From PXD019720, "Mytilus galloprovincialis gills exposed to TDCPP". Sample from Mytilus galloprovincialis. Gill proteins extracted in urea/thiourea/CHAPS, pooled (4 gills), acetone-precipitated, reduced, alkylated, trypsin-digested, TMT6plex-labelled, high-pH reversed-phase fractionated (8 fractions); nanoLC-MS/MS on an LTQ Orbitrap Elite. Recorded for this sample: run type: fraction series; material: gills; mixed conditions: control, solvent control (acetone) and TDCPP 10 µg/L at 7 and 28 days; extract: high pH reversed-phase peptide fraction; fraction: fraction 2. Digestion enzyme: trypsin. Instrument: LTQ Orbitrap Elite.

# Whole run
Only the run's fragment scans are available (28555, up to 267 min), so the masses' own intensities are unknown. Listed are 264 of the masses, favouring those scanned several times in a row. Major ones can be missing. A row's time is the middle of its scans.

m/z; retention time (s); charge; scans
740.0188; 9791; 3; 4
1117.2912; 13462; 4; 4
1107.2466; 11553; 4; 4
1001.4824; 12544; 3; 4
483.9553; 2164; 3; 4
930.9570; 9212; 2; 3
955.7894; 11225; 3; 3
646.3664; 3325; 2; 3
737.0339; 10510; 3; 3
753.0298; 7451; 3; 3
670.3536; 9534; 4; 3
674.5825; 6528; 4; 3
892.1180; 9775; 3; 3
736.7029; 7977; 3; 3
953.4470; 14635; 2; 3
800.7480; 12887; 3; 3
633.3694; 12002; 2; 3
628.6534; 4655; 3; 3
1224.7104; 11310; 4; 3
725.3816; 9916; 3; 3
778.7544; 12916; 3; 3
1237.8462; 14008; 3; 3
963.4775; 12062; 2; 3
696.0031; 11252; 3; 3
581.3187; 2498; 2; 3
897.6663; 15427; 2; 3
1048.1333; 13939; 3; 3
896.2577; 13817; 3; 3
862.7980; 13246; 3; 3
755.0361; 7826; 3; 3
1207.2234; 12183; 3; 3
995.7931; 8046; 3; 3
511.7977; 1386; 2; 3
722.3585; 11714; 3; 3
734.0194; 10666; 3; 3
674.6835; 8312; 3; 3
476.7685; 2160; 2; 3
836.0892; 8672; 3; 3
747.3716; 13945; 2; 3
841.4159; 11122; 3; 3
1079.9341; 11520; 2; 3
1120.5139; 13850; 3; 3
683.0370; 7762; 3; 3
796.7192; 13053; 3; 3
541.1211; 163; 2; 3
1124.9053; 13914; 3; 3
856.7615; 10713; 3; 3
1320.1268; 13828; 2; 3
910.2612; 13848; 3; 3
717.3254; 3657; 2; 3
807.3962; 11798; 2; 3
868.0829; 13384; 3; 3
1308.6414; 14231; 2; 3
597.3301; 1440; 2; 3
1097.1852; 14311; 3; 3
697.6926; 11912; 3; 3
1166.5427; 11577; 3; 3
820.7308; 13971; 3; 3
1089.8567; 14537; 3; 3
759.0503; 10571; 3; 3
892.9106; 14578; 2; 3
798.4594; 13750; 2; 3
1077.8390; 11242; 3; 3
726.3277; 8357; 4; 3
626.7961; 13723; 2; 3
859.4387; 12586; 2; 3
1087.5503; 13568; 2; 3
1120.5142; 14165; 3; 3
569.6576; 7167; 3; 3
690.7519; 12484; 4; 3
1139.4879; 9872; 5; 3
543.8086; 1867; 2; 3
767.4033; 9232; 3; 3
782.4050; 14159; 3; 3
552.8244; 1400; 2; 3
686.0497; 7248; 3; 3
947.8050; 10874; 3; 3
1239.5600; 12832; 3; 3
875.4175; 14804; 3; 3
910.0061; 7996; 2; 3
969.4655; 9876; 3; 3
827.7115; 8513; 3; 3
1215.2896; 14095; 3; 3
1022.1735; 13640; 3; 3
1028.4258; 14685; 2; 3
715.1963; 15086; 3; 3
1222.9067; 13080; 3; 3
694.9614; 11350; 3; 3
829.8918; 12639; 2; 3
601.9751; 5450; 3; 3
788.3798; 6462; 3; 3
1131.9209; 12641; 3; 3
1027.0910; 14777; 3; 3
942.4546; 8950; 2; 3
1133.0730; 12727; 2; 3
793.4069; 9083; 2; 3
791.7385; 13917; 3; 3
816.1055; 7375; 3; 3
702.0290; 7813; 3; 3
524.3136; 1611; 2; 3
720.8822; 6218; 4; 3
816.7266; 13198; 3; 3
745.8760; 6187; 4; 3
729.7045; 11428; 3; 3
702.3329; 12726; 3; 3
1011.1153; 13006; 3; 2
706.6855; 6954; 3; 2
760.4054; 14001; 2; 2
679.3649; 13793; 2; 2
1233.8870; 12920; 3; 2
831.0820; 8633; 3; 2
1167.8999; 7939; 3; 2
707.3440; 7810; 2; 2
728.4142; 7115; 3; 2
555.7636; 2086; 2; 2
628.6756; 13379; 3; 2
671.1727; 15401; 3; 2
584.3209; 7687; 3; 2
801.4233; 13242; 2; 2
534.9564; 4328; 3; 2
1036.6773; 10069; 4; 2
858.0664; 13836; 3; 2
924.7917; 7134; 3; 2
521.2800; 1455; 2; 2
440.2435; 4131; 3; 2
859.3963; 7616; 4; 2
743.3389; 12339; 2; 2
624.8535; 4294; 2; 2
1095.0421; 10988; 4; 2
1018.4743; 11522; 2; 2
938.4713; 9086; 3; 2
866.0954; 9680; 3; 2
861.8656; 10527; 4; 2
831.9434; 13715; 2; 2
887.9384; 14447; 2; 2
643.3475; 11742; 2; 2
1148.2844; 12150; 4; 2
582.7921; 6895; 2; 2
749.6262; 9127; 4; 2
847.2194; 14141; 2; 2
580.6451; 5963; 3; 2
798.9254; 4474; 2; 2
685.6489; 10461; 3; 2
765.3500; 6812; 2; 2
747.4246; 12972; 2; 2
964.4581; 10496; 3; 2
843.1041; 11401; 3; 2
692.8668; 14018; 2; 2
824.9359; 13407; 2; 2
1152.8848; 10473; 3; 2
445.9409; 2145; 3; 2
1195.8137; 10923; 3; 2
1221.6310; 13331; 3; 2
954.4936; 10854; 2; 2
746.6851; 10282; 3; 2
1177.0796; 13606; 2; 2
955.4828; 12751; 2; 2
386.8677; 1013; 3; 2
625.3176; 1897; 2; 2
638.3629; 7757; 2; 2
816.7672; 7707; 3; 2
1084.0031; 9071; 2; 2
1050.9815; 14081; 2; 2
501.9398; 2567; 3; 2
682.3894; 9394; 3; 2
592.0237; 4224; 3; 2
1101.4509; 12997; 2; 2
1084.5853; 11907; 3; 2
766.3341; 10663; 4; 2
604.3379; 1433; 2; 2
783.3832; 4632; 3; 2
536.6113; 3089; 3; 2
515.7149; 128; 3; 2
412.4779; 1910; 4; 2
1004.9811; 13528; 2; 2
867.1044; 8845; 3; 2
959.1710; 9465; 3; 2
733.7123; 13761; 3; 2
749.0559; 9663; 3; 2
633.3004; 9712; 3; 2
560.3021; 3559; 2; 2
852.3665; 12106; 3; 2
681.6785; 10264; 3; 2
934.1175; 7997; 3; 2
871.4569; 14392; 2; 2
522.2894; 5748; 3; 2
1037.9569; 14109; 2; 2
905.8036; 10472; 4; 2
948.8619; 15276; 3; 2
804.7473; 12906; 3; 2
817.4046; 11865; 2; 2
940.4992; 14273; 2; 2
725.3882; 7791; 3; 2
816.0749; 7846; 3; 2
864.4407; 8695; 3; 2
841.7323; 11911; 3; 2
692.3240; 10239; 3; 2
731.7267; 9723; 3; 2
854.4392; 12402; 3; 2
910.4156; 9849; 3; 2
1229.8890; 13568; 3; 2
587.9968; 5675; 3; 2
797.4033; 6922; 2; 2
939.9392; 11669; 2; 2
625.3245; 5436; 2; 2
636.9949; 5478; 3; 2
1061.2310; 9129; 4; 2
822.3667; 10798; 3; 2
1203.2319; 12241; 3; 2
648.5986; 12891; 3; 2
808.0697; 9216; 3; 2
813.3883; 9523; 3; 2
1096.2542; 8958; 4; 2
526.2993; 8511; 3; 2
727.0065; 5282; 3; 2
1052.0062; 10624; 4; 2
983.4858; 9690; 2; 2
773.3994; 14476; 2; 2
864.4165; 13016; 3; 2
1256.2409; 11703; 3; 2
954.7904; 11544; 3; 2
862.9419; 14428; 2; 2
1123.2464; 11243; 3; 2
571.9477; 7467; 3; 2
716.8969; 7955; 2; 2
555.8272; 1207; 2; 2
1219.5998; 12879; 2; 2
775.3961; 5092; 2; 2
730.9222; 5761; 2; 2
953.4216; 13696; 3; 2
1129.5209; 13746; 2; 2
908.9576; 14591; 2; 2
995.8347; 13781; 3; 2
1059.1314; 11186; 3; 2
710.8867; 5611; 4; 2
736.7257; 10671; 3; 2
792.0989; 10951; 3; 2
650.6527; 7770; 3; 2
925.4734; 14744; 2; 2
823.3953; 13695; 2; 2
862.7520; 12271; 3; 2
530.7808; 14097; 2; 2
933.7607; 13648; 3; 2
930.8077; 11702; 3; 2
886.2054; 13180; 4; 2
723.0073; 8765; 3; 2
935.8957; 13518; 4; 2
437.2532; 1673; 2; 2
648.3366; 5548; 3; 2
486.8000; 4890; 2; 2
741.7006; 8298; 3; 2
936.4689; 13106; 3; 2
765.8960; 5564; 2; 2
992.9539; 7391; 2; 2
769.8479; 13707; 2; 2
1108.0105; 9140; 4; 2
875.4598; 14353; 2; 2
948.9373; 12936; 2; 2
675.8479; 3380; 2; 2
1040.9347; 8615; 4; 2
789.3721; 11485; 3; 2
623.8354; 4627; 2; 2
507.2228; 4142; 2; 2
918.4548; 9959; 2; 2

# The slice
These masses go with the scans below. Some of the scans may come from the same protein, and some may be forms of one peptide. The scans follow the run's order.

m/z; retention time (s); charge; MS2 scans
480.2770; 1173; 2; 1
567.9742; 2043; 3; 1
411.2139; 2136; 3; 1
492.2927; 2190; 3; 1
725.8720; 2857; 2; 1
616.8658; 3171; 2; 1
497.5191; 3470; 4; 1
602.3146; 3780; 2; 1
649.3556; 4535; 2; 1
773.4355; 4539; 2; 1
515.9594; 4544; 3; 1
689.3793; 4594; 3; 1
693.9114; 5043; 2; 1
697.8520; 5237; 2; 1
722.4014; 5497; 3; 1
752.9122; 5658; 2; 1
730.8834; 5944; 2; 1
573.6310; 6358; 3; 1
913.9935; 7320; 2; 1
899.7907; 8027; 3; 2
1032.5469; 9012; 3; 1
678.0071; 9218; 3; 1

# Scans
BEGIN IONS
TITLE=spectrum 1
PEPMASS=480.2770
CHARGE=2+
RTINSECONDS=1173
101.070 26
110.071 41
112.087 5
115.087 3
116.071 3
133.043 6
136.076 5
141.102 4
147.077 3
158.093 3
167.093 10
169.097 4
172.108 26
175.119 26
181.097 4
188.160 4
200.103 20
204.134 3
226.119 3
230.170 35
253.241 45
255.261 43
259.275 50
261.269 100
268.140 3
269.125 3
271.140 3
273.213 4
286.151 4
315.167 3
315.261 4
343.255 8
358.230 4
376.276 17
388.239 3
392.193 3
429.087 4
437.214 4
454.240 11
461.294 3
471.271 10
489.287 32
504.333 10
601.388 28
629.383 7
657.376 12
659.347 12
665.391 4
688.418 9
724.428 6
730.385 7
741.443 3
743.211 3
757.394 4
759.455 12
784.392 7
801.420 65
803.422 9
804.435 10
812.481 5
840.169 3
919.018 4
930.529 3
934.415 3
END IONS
Peptide call: [TMT6plex]-ASTPAQR
Probability: 65%
Runners-up: something unlisted (prob. 35%)
Source protein: Myosin VI (MGAL_10B023042, A0A8B6H0Z6), if the peptide is right
Ions assigned: {"tag ion": 230.170, "b3": 489.287, "Q immonium": 101.070, "y1": 175.119, "b5": 657.376, "y6": 659.347, "y4-NH3": 454.240, "y4": 471.271, "a5": 629.383, "R-NH3 immonium": 112.087, "y2-NH3": 286.151, "a1": 273.213, "b2": 388.239, "y1-NH3": 158.093, "a3": 461.294}

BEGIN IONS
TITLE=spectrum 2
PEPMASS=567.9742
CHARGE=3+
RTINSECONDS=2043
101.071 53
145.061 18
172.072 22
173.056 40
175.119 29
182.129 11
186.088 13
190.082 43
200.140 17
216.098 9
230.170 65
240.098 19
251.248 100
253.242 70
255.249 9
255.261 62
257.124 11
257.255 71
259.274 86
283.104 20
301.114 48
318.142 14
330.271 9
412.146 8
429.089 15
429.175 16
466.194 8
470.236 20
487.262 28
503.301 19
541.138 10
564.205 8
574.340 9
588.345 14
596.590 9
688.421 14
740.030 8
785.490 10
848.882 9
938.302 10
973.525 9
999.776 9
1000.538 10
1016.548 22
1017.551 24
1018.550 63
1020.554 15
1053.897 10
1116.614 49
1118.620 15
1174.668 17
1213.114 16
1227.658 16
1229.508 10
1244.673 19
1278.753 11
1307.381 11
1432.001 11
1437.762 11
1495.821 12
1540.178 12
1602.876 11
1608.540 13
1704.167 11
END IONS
Peptide call: DGQQVGATTK[TMT6plex]PTNR
Probability: 90%
Source protein: Microtubule-associated protein RP/EB family member 1 (MGAL_10B003077, A0A8B6D1I6)
Ions assigned: {"tag ion": 230.170, "Q immonium": 101.071, "b3": 301.114, "b2": 173.056, "y1": 175.119, "y4": 487.262, "y4-NH3": 470.236, "b3-H2O": 283.104, "a2": 145.061, "y9": 1174.668, "b4": 429.175, "b4-NH3": 412.146}

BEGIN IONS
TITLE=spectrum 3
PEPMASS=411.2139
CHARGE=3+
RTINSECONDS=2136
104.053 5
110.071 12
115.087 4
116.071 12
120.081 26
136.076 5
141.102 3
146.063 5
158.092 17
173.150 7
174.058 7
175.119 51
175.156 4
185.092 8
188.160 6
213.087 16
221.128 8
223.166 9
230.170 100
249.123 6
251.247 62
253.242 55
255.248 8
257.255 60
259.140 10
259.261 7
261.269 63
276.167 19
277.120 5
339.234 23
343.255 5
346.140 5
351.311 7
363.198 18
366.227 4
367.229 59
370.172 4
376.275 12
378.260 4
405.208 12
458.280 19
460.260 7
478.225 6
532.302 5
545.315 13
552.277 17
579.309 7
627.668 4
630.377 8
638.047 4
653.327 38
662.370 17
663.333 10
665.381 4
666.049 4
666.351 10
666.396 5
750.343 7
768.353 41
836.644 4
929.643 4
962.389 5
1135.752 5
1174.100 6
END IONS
Peptide call: [TMT6plex]-HPDTFETR
Probability: 99%
Source protein: Cysteine desulfurase (MGAL_10B085461, A0A8B6GZT3)
Ions assigned: {"tag ion": 230.170, "b1": 367.229, "y1": 175.119, "y6": 768.353, "y5": 653.327, "F immonium": 120.081, "a1": 339.234, "y2": 276.167, "y1-NH3": 158.092, "y4": 552.277, "y3": 405.208, "H immonium": 110.071, "y2-NH3": 259.140, "y6-H2O": 750.343, "b3": 579.309}

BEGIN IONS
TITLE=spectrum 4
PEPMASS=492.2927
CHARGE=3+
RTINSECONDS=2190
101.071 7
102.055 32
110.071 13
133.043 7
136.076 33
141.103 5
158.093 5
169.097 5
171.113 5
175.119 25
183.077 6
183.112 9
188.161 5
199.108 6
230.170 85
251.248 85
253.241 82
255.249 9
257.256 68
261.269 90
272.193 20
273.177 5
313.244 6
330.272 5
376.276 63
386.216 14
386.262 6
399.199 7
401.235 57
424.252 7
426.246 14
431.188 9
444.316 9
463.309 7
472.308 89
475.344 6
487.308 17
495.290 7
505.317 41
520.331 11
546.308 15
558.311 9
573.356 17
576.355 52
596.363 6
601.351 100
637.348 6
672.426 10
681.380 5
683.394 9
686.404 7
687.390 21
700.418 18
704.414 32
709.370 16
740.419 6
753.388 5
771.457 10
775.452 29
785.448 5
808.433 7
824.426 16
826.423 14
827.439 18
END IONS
Peptide call: NK[TMT6plex]EVAQAEK[TMT6plex]
Probability: 99%
Source protein: Sorting nexin (MGAL_10B049361, A0A8B6E7P8)
Ions assigned: {"b3": 601.351, "b2": 472.308, "tag ion": 230.170, "y1": 376.276, "y3": 576.355, "y2": 505.317, "y4": 704.414, "E immonium": 102.055, "y5": 775.452, "y4-NH3": 687.390, "b4": 700.418, "a3": 573.356, "y2-H2O": 487.308, "a4": 672.426, "b5": 771.457, "b4-NH3": 683.394, "a2": 444.316, "y4-H2O": 686.404, "Q immonium": 101.071}

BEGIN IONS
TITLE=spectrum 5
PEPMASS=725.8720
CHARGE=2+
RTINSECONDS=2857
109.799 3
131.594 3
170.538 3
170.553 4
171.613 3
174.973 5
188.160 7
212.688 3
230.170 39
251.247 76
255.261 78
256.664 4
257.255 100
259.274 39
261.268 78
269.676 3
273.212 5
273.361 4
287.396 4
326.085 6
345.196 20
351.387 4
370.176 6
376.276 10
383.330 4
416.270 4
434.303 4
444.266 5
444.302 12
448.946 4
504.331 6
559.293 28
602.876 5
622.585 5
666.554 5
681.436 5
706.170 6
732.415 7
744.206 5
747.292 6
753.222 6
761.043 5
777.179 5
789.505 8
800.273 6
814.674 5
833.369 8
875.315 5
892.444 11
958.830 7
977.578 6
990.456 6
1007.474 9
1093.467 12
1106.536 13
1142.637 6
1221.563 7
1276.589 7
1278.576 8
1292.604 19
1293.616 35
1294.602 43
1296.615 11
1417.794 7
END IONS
Peptide call: [TMT6plex]-DVDC[Carbamidomethyl]GGNQK[TMT6plex]
Probability: 90%
Source protein: galactosylgalactosylxylosylprotein 3-beta-glucuronosyltransferase (MGAL_10B077013, A0A8B6EC82)
Ions assigned: {"tag ion": 230.170, "b3": 559.293, "b1": 345.196, "y8": 1106.536, "y6": 892.444, "y1": 376.276, "y7": 1007.474, "b6": 833.369, "y5": 732.415, "y7-NH3": 990.456, "y2": 504.331, "b2": 444.266, "a2": 416.270}

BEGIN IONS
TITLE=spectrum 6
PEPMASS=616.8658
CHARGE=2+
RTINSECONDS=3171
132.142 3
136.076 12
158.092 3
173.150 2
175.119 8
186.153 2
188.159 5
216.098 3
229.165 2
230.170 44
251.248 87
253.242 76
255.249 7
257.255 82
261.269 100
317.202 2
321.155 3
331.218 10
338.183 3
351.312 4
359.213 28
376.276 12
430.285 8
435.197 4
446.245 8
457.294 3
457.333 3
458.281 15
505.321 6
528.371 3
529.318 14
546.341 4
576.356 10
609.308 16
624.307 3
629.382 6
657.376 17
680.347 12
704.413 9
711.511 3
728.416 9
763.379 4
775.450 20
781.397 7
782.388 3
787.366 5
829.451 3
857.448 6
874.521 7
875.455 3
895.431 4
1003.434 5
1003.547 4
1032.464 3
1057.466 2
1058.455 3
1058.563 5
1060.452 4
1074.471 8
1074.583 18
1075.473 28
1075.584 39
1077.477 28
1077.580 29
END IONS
Compared with scan 4, this peptide measures about 242.14 Da lighter. Shared peaks include scan 4's y1, y2, y3, y4 and y5. Moved by the same mass: scan 4's b3 to 359.213 (b1 here), b4 to 458.281 (b2 here), b5 to 529.318 (b3 here).
Peptide call: [TMT6plex]-EVAQAEK[TMT6plex]
Probability: 99%
Source protein: Sorting nexin (MGAL_10B049361, A0A8B6E7P8)
Ions assigned: {"tag ion": 230.170, "b1": 359.213, "y5": 775.450, "b4": 657.376, "b2": 458.281, "b3": 529.318, "y1": 376.276, "y3": 576.356, "a1": 331.218, "y4": 704.413, "b5": 728.416, "a2": 430.285, "y6": 874.521, "a4": 629.382, "y2": 505.321}

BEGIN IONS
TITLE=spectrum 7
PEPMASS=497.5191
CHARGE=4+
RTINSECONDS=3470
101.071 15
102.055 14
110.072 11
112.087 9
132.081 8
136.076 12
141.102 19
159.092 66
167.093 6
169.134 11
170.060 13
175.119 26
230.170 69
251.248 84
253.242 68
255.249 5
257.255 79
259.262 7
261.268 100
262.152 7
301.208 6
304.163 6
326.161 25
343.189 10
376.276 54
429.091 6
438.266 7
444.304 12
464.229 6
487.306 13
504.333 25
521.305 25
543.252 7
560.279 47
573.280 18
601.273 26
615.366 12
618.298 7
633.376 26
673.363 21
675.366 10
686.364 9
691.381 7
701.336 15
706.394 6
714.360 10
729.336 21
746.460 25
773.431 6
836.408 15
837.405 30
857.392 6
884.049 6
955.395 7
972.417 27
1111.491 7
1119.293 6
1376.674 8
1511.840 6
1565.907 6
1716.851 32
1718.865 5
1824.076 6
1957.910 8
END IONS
Peptide call: IWREEQQDRLEQK[TMT6plex]
Probability: 99%
Source protein: Clathrin light chain (MGAL_10B073122, A0A8B6DB95)
Ions assigned: {"tag ion": 230.170, "W immonium": 159.092, "y1": 376.276, "y3": 633.376, "y4": 746.460, "y2": 504.333, "Q immonium": 101.071, "E immonium": 102.055, "y2-NH3": 487.306, "y3-H2O": 615.366, "b5": 714.360, "R-NH3 immonium": 112.087, "a5": 686.364, "b8++": 543.252}

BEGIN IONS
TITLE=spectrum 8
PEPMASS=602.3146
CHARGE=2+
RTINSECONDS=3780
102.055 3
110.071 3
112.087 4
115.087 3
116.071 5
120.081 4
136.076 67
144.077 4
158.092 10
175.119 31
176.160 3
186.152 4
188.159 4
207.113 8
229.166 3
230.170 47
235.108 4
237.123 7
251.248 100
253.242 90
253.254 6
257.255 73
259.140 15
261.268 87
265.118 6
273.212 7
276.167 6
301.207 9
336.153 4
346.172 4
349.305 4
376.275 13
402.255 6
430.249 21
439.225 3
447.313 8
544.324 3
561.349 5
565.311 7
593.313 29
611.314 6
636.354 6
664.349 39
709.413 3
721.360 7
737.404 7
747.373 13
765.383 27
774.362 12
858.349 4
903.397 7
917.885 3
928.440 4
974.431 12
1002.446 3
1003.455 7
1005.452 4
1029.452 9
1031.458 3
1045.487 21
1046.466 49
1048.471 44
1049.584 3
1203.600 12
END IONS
Peptide call: [TMT6plex]-AEYATYTR
Probability: 99%
Source protein: Coiled-coil domain-containing protein 40 (MGAL_10B003440, A0A8B6EYH3)
Ions assigned: {"Y immonium": 136.076, "tag ion": 230.170, "b4": 664.349, "y1": 175.119, "b3": 593.313, "b2": 430.249, "y2-NH3": 259.140, "y1-NH3": 158.092, "b1": 301.207, "a1": 273.212, "a4": 636.354, "a2": 402.255, "y2": 276.167, "y5": 611.314, "R-NH3 immonium": 112.087, "int(YAT)": 336.153, "E immonium": 102.055, "y3": 439.225}

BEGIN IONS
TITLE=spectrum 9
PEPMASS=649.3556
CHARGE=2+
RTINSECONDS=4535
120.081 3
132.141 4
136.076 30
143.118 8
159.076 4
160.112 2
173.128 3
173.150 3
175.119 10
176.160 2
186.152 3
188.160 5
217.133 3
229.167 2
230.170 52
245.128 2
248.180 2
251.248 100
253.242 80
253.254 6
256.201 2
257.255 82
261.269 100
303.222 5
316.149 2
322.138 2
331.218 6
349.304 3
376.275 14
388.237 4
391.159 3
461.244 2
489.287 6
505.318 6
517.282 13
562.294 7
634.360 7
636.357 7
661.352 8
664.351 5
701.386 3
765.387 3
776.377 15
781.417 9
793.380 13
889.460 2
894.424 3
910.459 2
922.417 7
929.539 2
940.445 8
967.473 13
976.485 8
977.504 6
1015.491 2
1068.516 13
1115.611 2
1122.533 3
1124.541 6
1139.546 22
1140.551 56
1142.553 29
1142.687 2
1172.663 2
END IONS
Peptide call: [TMT6plex]-TGEFEEK[TMT6plex]
Probability: 90%
Source protein: Calnexin (MGAL_10B072032, A0A8B6F1Q0)
Ions assigned: {"tag ion": 230.170, "y1": 376.275, "b5": 793.380, "b3": 517.282, "y4": 781.417, "y3": 634.360, "a4": 636.357, "b1": 331.218, "y2": 505.318, "a3": 489.287, "b4": 664.351, "a1": 303.222, "b2": 388.237, "F immonium": 120.081, "y5": 910.459}

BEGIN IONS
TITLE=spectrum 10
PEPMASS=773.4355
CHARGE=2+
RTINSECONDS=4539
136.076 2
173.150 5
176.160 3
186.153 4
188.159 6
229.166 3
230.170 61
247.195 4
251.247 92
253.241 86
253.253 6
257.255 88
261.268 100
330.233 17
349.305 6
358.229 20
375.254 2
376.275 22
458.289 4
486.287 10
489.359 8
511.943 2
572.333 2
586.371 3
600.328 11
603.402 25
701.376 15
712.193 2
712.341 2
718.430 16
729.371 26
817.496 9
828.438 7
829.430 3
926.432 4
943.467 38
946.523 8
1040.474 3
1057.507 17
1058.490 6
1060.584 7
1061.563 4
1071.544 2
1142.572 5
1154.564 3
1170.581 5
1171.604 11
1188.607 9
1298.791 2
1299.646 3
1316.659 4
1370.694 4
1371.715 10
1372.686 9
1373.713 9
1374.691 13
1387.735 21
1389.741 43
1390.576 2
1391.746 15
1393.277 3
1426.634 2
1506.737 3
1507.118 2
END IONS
Peptide call: [TMT6plex]-QQNEVDNLK[TMT6plex]
Probability: 99%
Source protein: UspA domain-containing protein (MGAL_10B067044, A0A8B6GA85)
Ions assigned: {"tag ion": 230.170, "b6": 943.467, "b4": 729.371, "y3": 603.402, "y1": 376.275, "b1": 358.229, "a1": 330.233, "b7": 1057.507, "y4": 718.430, "a4": 701.376, "b3": 600.328, "y8-NH3": 1171.604, "b2": 486.287, "y5": 817.496, "y2": 489.359, "b5": 828.438, "y7": 1060.584, "b8": 1170.581, "a2": 458.289, "b6-NH3": 926.432, "b7-NH3": 1040.474, "y3-NH3": 586.371, "a3": 572.333, "b4-NH3": 712.341}

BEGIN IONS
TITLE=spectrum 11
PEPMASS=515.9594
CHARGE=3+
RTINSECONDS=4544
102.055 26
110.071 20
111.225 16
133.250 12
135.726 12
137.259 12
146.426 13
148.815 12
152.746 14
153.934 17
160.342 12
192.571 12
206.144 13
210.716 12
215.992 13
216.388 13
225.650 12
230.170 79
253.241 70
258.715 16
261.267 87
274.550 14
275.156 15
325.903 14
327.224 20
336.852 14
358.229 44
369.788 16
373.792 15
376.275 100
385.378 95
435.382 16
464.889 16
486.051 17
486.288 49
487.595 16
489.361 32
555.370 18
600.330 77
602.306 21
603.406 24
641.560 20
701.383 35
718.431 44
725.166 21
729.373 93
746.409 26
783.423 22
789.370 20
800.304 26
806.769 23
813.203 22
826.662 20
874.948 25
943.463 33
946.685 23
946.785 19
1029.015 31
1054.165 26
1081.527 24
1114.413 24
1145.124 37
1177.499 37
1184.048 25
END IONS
Same neutral mass as scan 10, in a different charge state and at about the same time. Recurring here: scan 10's b2, b3, b4, b6, y1, y2, y3 and y4.
Peptide call: [TMT6plex]-QQNEVDNLK[TMT6plex]
Probability: 99%
Source protein: UspA domain-containing protein (MGAL_10B067044, A0A8B6GA85)
Ions assigned: {"y1": 376.275, "b4": 729.373, "tag ion": 230.170, "b3": 600.330, "b2": 486.288, "y4": 718.431, "b1": 358.229, "a4": 701.383, "b6": 943.463, "y2": 489.361, "E immonium": 102.055, "y3": 603.406}

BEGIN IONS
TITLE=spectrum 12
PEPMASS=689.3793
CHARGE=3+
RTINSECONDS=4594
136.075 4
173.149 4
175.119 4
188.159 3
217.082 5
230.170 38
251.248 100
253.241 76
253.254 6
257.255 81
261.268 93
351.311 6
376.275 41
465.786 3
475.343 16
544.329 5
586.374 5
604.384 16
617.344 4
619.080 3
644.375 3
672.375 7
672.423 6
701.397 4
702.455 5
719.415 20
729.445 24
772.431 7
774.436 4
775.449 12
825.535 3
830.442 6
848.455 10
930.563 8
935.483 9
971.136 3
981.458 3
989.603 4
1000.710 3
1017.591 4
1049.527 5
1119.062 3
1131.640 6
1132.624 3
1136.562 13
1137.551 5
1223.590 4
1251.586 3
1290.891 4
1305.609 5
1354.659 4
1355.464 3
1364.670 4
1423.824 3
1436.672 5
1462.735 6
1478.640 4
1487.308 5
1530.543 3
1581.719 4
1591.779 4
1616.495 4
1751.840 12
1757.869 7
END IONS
Peptide call: [TMT6plex]-K[TMT6plex]DIDSNSEDEVK[TMT6plex]
Probability: 99%
Source protein: 26S proteasome regulatory subunit N6 (MGAL_10B067305, A0A8B6CCJ8)
Ions assigned: {"y1": 376.275, "tag ion": 230.170, "y4": 719.415, "y3": 604.384, "y2": 475.343, "y8": 1136.562, "y5": 848.455, "y6": 935.483, "b4": 930.563, "b6": 1131.640, "b9": 1462.735, "y5-H2O": 830.442, "y7": 1049.527, "y3-H2O": 586.374, "b2": 702.455, "y4-H2O": 701.397, "b10": 1591.779, "y10": 1364.670, "b5": 1017.591, "a5": 989.603, "y9": 1251.586, "b4++": 465.786}

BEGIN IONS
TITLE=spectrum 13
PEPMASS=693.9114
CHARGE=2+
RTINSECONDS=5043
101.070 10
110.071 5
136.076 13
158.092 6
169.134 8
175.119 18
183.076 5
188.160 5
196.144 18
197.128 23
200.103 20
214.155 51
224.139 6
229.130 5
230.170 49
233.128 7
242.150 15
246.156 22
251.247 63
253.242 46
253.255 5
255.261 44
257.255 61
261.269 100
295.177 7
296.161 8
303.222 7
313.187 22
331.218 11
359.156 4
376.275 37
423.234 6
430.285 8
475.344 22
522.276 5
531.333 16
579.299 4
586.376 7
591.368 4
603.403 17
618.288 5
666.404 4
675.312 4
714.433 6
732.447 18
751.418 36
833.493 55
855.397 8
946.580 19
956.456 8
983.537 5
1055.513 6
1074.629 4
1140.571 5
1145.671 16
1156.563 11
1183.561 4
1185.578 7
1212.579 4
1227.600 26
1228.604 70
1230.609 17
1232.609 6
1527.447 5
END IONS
Peptide call: QIAQITEQVK[TMT6plex]
Probability: 99%
Source protein: UspA domain-containing protein (MGAL_10B067044, A0A8B6GA85)
Ions assigned: {"y5": 833.493, "a2": 214.155, "tag ion": 230.170, "y1": 376.275, "y2": 475.344, "b3": 313.187, "y6": 946.580, "y4": 732.447, "y3": 603.403, "y8": 1145.671, "b2": 242.150, "a1": 101.070, "b3-NH3": 296.161, "y3-NH3": 586.376, "b3-H2O": 295.177, "b2-H2O": 224.139, "b4-H2O": 423.234, "y4-H2O": 714.433, "y7": 1074.629, "int(TEQ)": 359.156}

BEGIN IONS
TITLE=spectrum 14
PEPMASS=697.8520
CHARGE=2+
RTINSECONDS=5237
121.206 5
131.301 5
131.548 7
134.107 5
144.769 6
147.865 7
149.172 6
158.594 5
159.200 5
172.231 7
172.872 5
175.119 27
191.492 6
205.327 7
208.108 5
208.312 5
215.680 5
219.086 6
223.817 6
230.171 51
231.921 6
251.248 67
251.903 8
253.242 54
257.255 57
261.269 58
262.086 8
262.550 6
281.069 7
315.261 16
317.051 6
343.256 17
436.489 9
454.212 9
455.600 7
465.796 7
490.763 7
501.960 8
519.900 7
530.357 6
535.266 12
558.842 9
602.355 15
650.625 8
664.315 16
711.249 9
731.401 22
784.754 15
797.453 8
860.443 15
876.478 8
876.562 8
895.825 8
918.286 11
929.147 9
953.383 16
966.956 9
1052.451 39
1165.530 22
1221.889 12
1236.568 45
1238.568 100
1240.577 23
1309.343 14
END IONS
Peptide call: [TMT6plex]-LVC[Carbamidomethyl]EEC[Carbamidomethyl]SLR
Probability: 99%
Source protein: RING-type E3 ubiquitin transferase (MGAL_10B066650, A0A8B6ES16)
Ions assigned: {"tag ion": 230.171, "y8": 1052.451, "y1": 175.119, "b4": 731.401, "b1": 343.256, "y7": 953.383, "y5": 664.315, "a1": 315.261, "b3": 602.355, "b5": 860.443, "y4": 535.266}

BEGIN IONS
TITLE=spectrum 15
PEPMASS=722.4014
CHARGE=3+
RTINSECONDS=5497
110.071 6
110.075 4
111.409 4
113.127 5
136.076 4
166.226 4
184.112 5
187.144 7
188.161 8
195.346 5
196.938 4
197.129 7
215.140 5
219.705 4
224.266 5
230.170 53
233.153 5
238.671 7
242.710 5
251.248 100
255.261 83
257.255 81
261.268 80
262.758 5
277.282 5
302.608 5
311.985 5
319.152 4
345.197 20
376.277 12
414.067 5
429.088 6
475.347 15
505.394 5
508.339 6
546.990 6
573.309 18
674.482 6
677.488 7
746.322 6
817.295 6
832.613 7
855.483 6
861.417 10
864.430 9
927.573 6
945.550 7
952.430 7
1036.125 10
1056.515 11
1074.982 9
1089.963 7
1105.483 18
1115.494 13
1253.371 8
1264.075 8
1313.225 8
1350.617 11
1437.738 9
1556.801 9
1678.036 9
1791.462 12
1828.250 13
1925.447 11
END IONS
Peptide call: [TMT6plex]-DIDSNSEDEVK[TMT6plex]VK[TMT6plex]
Probability: 90%
Source protein: 26S proteasome regulatory subunit N6 (MGAL_10B067305, A0A8B6CCJ8)
Ions assigned: {"tag ion": 230.170, "b1": 345.197, "b8": 1105.483, "b3": 573.309, "y2": 475.347, "y1": 376.277, "b6": 861.417, "y3": 832.613}

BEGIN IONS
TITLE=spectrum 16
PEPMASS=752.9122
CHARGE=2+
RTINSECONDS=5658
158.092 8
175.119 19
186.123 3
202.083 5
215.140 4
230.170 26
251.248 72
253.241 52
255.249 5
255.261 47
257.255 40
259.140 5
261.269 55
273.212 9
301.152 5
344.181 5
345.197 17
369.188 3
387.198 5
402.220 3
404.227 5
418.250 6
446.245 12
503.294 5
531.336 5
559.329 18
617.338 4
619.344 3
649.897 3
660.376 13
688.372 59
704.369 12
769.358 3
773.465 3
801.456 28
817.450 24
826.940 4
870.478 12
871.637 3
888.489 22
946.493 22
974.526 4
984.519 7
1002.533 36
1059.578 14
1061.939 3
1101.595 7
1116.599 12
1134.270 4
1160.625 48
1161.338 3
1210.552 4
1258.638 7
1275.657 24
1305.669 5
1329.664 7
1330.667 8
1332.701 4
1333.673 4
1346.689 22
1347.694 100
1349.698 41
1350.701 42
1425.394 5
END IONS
Peptide call: [TMT6plex]-DTLEISNVQTR
Probability: 99%
Source protein: Coiled-coil domain-containing protein 40 (MGAL_10B003440, A0A8B6EYH3)
Ions assigned: {"b4": 688.372, "y10": 1160.625, "b7": 1002.533, "b5": 801.456, "tag ion": 230.170, "y7": 817.450, "b6": 888.489, "y8": 946.493, "y1": 175.119, "b3": 559.329, "b1": 345.197, "y9": 1059.578, "a4": 660.376, "b2": 446.245, "b6-H2O": 870.478, "y6": 704.369, "y1-NH3": 158.092, "b7-H2O": 984.519, "b8": 1101.595, "a2": 418.250, "y4": 503.294, "int(TLE)": 344.181, "y3": 404.227, "a3": 531.336, "int(SNV)": 301.152, "y2-NH3": 259.140, "y3-NH3": 387.198, "y5": 617.338, "a5": 773.465}

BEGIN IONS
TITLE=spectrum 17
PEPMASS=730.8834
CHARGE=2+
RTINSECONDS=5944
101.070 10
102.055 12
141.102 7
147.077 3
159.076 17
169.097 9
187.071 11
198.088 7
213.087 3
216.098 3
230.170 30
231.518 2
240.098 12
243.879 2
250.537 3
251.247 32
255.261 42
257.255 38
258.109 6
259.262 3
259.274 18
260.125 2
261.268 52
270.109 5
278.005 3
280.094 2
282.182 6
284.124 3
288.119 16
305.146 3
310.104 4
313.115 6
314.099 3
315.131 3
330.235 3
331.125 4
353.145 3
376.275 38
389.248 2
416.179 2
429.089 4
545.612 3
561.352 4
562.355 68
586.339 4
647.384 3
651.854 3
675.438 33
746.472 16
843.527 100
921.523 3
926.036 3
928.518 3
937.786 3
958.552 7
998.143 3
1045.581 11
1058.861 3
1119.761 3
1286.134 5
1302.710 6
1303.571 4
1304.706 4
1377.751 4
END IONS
Peptide call: TGEQSDPALWK[TMT6plex]
Probability: 99%
Source protein: Uncharacterized protein (MGAL_10B032120, A0A8B6CYA5)
Ions assigned: {"y5": 843.527, "y2": 562.355, "y1": 376.275, "y3": 675.438, "tag ion": 230.170, "b2": 159.076, "y4": 746.472, "b3": 288.119, "E immonium": 102.055, "int(EQ-H2O)": 240.098, "int(GE)": 187.071, "y7": 1045.581, "Q immonium": 101.070, "int(PA)": 169.097, "y6": 958.552, "int(PA-CO)": 141.102, "int(QS-H2O)": 198.088, "int(QSD-H2O)": 313.115, "int(PAL)": 282.182, "int(EQ)": 258.109, "b3-H2O": 270.109, "int(QSD)": 331.125, "int(DPA)": 284.124, "int(QS)": 216.098, "int(DP)": 213.087, "int(GEQ)": 315.131, "y9++": 651.854, "a3": 260.125, "b4": 416.179}

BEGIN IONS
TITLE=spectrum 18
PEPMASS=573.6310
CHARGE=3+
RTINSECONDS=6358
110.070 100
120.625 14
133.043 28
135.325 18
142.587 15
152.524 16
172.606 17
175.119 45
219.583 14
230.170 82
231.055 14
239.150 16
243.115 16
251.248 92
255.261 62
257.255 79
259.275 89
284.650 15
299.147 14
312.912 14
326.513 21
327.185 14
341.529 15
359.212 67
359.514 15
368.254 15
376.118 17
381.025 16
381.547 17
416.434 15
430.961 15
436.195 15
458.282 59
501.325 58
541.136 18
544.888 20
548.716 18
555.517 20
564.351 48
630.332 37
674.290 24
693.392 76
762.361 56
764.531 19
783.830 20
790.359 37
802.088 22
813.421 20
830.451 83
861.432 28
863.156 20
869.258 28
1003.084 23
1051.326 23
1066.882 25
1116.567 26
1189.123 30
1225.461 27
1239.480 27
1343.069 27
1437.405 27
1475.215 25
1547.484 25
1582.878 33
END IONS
Peptide call: [TMT6plex]-EVDGC[Carbamidomethyl]VHEYLLR
Probability: 98%
Source protein: GTP-binding protein 1 (AM593_09044, A0A3L5TTW6)
Ions assigned: {"H immonium": 110.070, "y6": 830.451, "tag ion": 230.170, "y5": 693.392, "b1": 359.212, "b2": 458.282, "a5": 762.361, "y4": 564.351, "y1": 175.119, "b4": 630.332, "b5": 790.359, "C(cam) immonium": 133.043, "y6-NH3": 813.421}

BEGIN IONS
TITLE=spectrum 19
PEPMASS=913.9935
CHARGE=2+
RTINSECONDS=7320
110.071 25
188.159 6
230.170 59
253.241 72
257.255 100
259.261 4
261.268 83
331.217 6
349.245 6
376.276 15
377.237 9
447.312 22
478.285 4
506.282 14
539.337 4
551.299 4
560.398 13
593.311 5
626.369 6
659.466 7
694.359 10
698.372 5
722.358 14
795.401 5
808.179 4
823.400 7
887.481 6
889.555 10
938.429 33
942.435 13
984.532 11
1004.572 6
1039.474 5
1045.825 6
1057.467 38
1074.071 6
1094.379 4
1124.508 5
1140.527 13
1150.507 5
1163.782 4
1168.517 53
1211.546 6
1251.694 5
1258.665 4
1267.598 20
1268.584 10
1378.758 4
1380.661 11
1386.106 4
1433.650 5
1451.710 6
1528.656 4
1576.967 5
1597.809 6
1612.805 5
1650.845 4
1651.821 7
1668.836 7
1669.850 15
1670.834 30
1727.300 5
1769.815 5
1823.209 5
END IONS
Peptide call: [TMT6plex]-FESETDTEVIAK[TMT6plex]
Probability: 99%
Source protein: glutamine--fructose-6-phosphate transaminase (isomerizing) (MGAL_10B057027, A0A8B6ETS8)
Ions assigned: {"tag ion": 230.170, "b8": 1168.517, "b6": 938.429, "y2": 447.312, "b9": 1267.598, "y1": 376.276, "b2": 506.282, "b4": 722.358, "y3": 560.398, "a8": 1140.527, "b10": 1380.661, "y6": 889.555, "a4": 694.359, "b1": 377.237, "b5": 823.400, "y4": 659.466, "b11": 1451.710, "y7": 1004.572, "a1": 349.245, "b7": 1039.474, "b3": 593.311, "b8-H2O": 1150.507, "a2": 478.285}

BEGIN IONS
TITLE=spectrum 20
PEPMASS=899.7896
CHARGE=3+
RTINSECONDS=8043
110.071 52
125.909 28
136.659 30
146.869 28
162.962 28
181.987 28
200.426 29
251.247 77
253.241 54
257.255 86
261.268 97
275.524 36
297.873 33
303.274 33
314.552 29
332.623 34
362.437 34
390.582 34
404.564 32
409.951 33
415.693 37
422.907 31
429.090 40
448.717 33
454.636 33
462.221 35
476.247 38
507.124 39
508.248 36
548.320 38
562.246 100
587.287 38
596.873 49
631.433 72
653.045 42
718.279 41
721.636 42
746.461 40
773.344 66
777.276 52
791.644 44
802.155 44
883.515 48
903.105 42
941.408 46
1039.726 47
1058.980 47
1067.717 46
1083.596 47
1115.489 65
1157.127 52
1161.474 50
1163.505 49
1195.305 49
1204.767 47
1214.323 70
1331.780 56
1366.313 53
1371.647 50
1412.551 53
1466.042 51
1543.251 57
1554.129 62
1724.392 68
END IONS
Peptide call: [TMT6plex]-GC[Carbamidomethyl]DPNVQDIEGDTALHDAIAK[TMT6plex]
Probability: 90%
Source protein: RING-type E3 ubiquitin transferase (MGAL_10B066650, A0A8B6ES16)
Ions assigned: {"b3": 562.246, "y4": 631.433, "b5": 773.344, "b8": 1115.489, "H immonium": 110.071, "y6": 883.515, "y5": 746.461}

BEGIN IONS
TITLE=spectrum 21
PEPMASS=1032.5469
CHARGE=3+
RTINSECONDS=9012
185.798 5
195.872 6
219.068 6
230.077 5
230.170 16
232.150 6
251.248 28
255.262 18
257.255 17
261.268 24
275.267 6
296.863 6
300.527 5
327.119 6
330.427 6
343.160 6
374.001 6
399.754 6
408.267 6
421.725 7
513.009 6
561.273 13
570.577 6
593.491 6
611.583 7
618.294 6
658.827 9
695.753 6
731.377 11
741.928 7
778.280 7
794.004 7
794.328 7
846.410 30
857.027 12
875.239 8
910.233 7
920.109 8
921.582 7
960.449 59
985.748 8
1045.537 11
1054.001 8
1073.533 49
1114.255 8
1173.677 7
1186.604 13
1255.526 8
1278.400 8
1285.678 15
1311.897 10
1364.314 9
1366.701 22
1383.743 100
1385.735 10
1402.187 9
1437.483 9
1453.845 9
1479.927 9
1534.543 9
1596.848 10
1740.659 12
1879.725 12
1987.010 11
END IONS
Peptide call: [TMT6plex]-ESDGIDNIIVVDNVPEVGPDRQEK[TMT6plex]
Probability: 90%
Source protein: Eukaryotic translation initiation factor 3 subunit B (MGAL_10B008945, A0A8B6GEQ8)
Ions assigned: {"y10": 1383.743, "b7": 960.449, "b8": 1073.533, "b6": 846.410, "tag ion": 230.170, "b10": 1285.678, "b3": 561.273, "a8": 1045.537, "b5": 731.377, "y12": 1596.848, "int(IDN)": 343.160, "b4": 618.294, "int(DN)": 230.077}

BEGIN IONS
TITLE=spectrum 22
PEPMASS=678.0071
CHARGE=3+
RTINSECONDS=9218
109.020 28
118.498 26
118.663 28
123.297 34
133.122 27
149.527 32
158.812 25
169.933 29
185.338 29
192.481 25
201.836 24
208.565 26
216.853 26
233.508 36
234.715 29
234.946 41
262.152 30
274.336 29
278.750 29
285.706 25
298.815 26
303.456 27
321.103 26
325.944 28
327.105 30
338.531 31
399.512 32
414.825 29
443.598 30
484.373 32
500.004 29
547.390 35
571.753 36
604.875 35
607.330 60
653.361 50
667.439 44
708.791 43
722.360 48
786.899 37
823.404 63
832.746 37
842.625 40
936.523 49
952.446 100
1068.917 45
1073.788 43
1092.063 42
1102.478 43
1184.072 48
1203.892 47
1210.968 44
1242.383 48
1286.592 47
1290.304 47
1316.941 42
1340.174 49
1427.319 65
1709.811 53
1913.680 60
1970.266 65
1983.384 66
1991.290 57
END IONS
Peptide call: [TMT6plex]-VYDDTEANELTTYIR
Probability: 80%
Runners-up: something unlisted (prob. 20%)
Source protein: a variant or close relative of Switch-associated protein 70 (MGAL_10B036835, A0A8B6D610), if the peptide is right
Ions assigned: {"b6": 952.446, "b5": 823.404, "b3": 607.330, "y5": 653.361, "b4": 722.360}

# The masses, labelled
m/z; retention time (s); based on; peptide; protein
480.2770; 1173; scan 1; [TMT6plex]-ASTPAQR (uncertain); Myosin VI (A0A8B6H0Z6), if the peptide is right
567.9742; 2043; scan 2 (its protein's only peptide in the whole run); DGQQVGATTK[TMT6plex]PTNR; Microtubule-associated protein RP/EB family member 1 (A0A8B6D1I6) (rests on one peptide)
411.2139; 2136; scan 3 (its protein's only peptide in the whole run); [TMT6plex]-HPDTFETR; Cysteine desulfurase (A0A8B6GZT3) (rests on one peptide)
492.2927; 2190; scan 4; NK[TMT6plex]EVAQAEK[TMT6plex]; Sorting nexin (A0A8B6E7P8)
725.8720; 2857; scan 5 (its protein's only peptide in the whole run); [TMT6plex]-DVDC[Carbamidomethyl]GGNQK[TMT6plex]; galactosylgalactosylxylosylprotein 3-beta-glucuronosyltransferase (A0A8B6EC82) (rests on one peptide)
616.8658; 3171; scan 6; [TMT6plex]-EVAQAEK[TMT6plex]; Sorting nexin (A0A8B6E7P8)
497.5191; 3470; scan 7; IWREEQQDRLEQK[TMT6plex]; Clathrin light chain (A0A8B6DB95)
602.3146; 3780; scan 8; [TMT6plex]-AEYATYTR; Coiled-coil domain-containing protein 40 (A0A8B6EYH3)
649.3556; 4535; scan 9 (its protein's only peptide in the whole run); [TMT6plex]-TGEFEEK[TMT6plex]; Calnexin (A0A8B6F1Q0) (rests on one peptide)
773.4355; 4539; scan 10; [TMT6plex]-QQNEVDNLK[TMT6plex]; UspA domain-containing protein (A0A8B6GA85)
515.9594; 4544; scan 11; [TMT6plex]-QQNEVDNLK[TMT6plex]; UspA domain-containing protein (A0A8B6GA85)
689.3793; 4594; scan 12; [TMT6plex]-K[TMT6plex]DIDSNSEDEVK[TMT6plex]; 26S proteasome regulatory subunit N6 (A0A8B6CCJ8)
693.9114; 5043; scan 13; QIAQITEQVK[TMT6plex]; UspA domain-containing protein (A0A8B6GA85)
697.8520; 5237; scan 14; [TMT6plex]-LVC[Carbamidomethyl]EEC[Carbamidomethyl]SLR; RING-type E3 ubiquitin transferase (A0A8B6ES16)
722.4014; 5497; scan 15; [TMT6plex]-DIDSNSEDEVK[TMT6plex]VK[TMT6plex]; 26S proteasome regulatory subunit N6 (A0A8B6CCJ8)
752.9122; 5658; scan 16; [TMT6plex]-DTLEISNVQTR; Coiled-coil domain-containing protein 40 (A0A8B6EYH3)
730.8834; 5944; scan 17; TGEQSDPALWK[TMT6plex]; Uncharacterized protein (A0A8B6CYA5)
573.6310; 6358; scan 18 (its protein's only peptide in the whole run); [TMT6plex]-EVDGC[Carbamidomethyl]VHEYLLR; GTP-binding protein 1 (A0A3L5TTW6) (rests on one peptide)
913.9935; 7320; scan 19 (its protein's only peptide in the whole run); [TMT6plex]-FESETDTEVIAK[TMT6plex]; glutamine--fructose-6-phosphate transaminase (isomerizing) (A0A8B6ETS8) (rests on one peptide)
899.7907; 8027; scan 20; [TMT6plex]-GC[Carbamidomethyl]DPNVQDIEGDTALHDAIAK[TMT6plex]; RING-type E3 ubiquitin transferase (A0A8B6ES16)
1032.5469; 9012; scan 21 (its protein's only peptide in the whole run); [TMT6plex]-ESDGIDNIIVVDNVPEVGPDRQEK[TMT6plex]; Eukaryotic translation initiation factor 3 subunit B (A0A8B6GEQ8) (rests on one peptide)
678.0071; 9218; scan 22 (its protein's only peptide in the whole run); [TMT6plex]-VYDDTEANELTTYIR (uncertain); a variant or close relative of Switch-associated protein 70 (A0A8B6D610), if the peptide is right (rests on one peptide)

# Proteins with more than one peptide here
- Scans 4 and 6: 2 peptides of Sorting nexin (MGAL_10B049361, A0A8B6E7P8). These scans cover residues 369-377 of its 441 residues.
- Scans 8 and 16: 2 peptides of Coiled-coil domain-containing protein 40 (MGAL_10B003440, A0A8B6EYH3). These scans cover residues 111-118 and 207-217 of its 671 residues.
- Scans 10, 11 and 13: 2 peptides of UspA domain-containing protein (MGAL_10B067044, A0A8B6GA85). These scans cover residues 59-68 and 70-78 of its 160 residues.
- Scans 12 and 15: 2 peptides of 26S proteasome regulatory subunit N6 (MGAL_10B067305, A0A8B6CCJ8). These scans cover residues 29-42 of its 418 residues.
- Scans 14 and 20: 2 peptides of RING-type E3 ubiquitin transferase (MGAL_10B066650, A0A8B6ES16). These scans cover residues 571-591 and 820-828 of its 859 residues.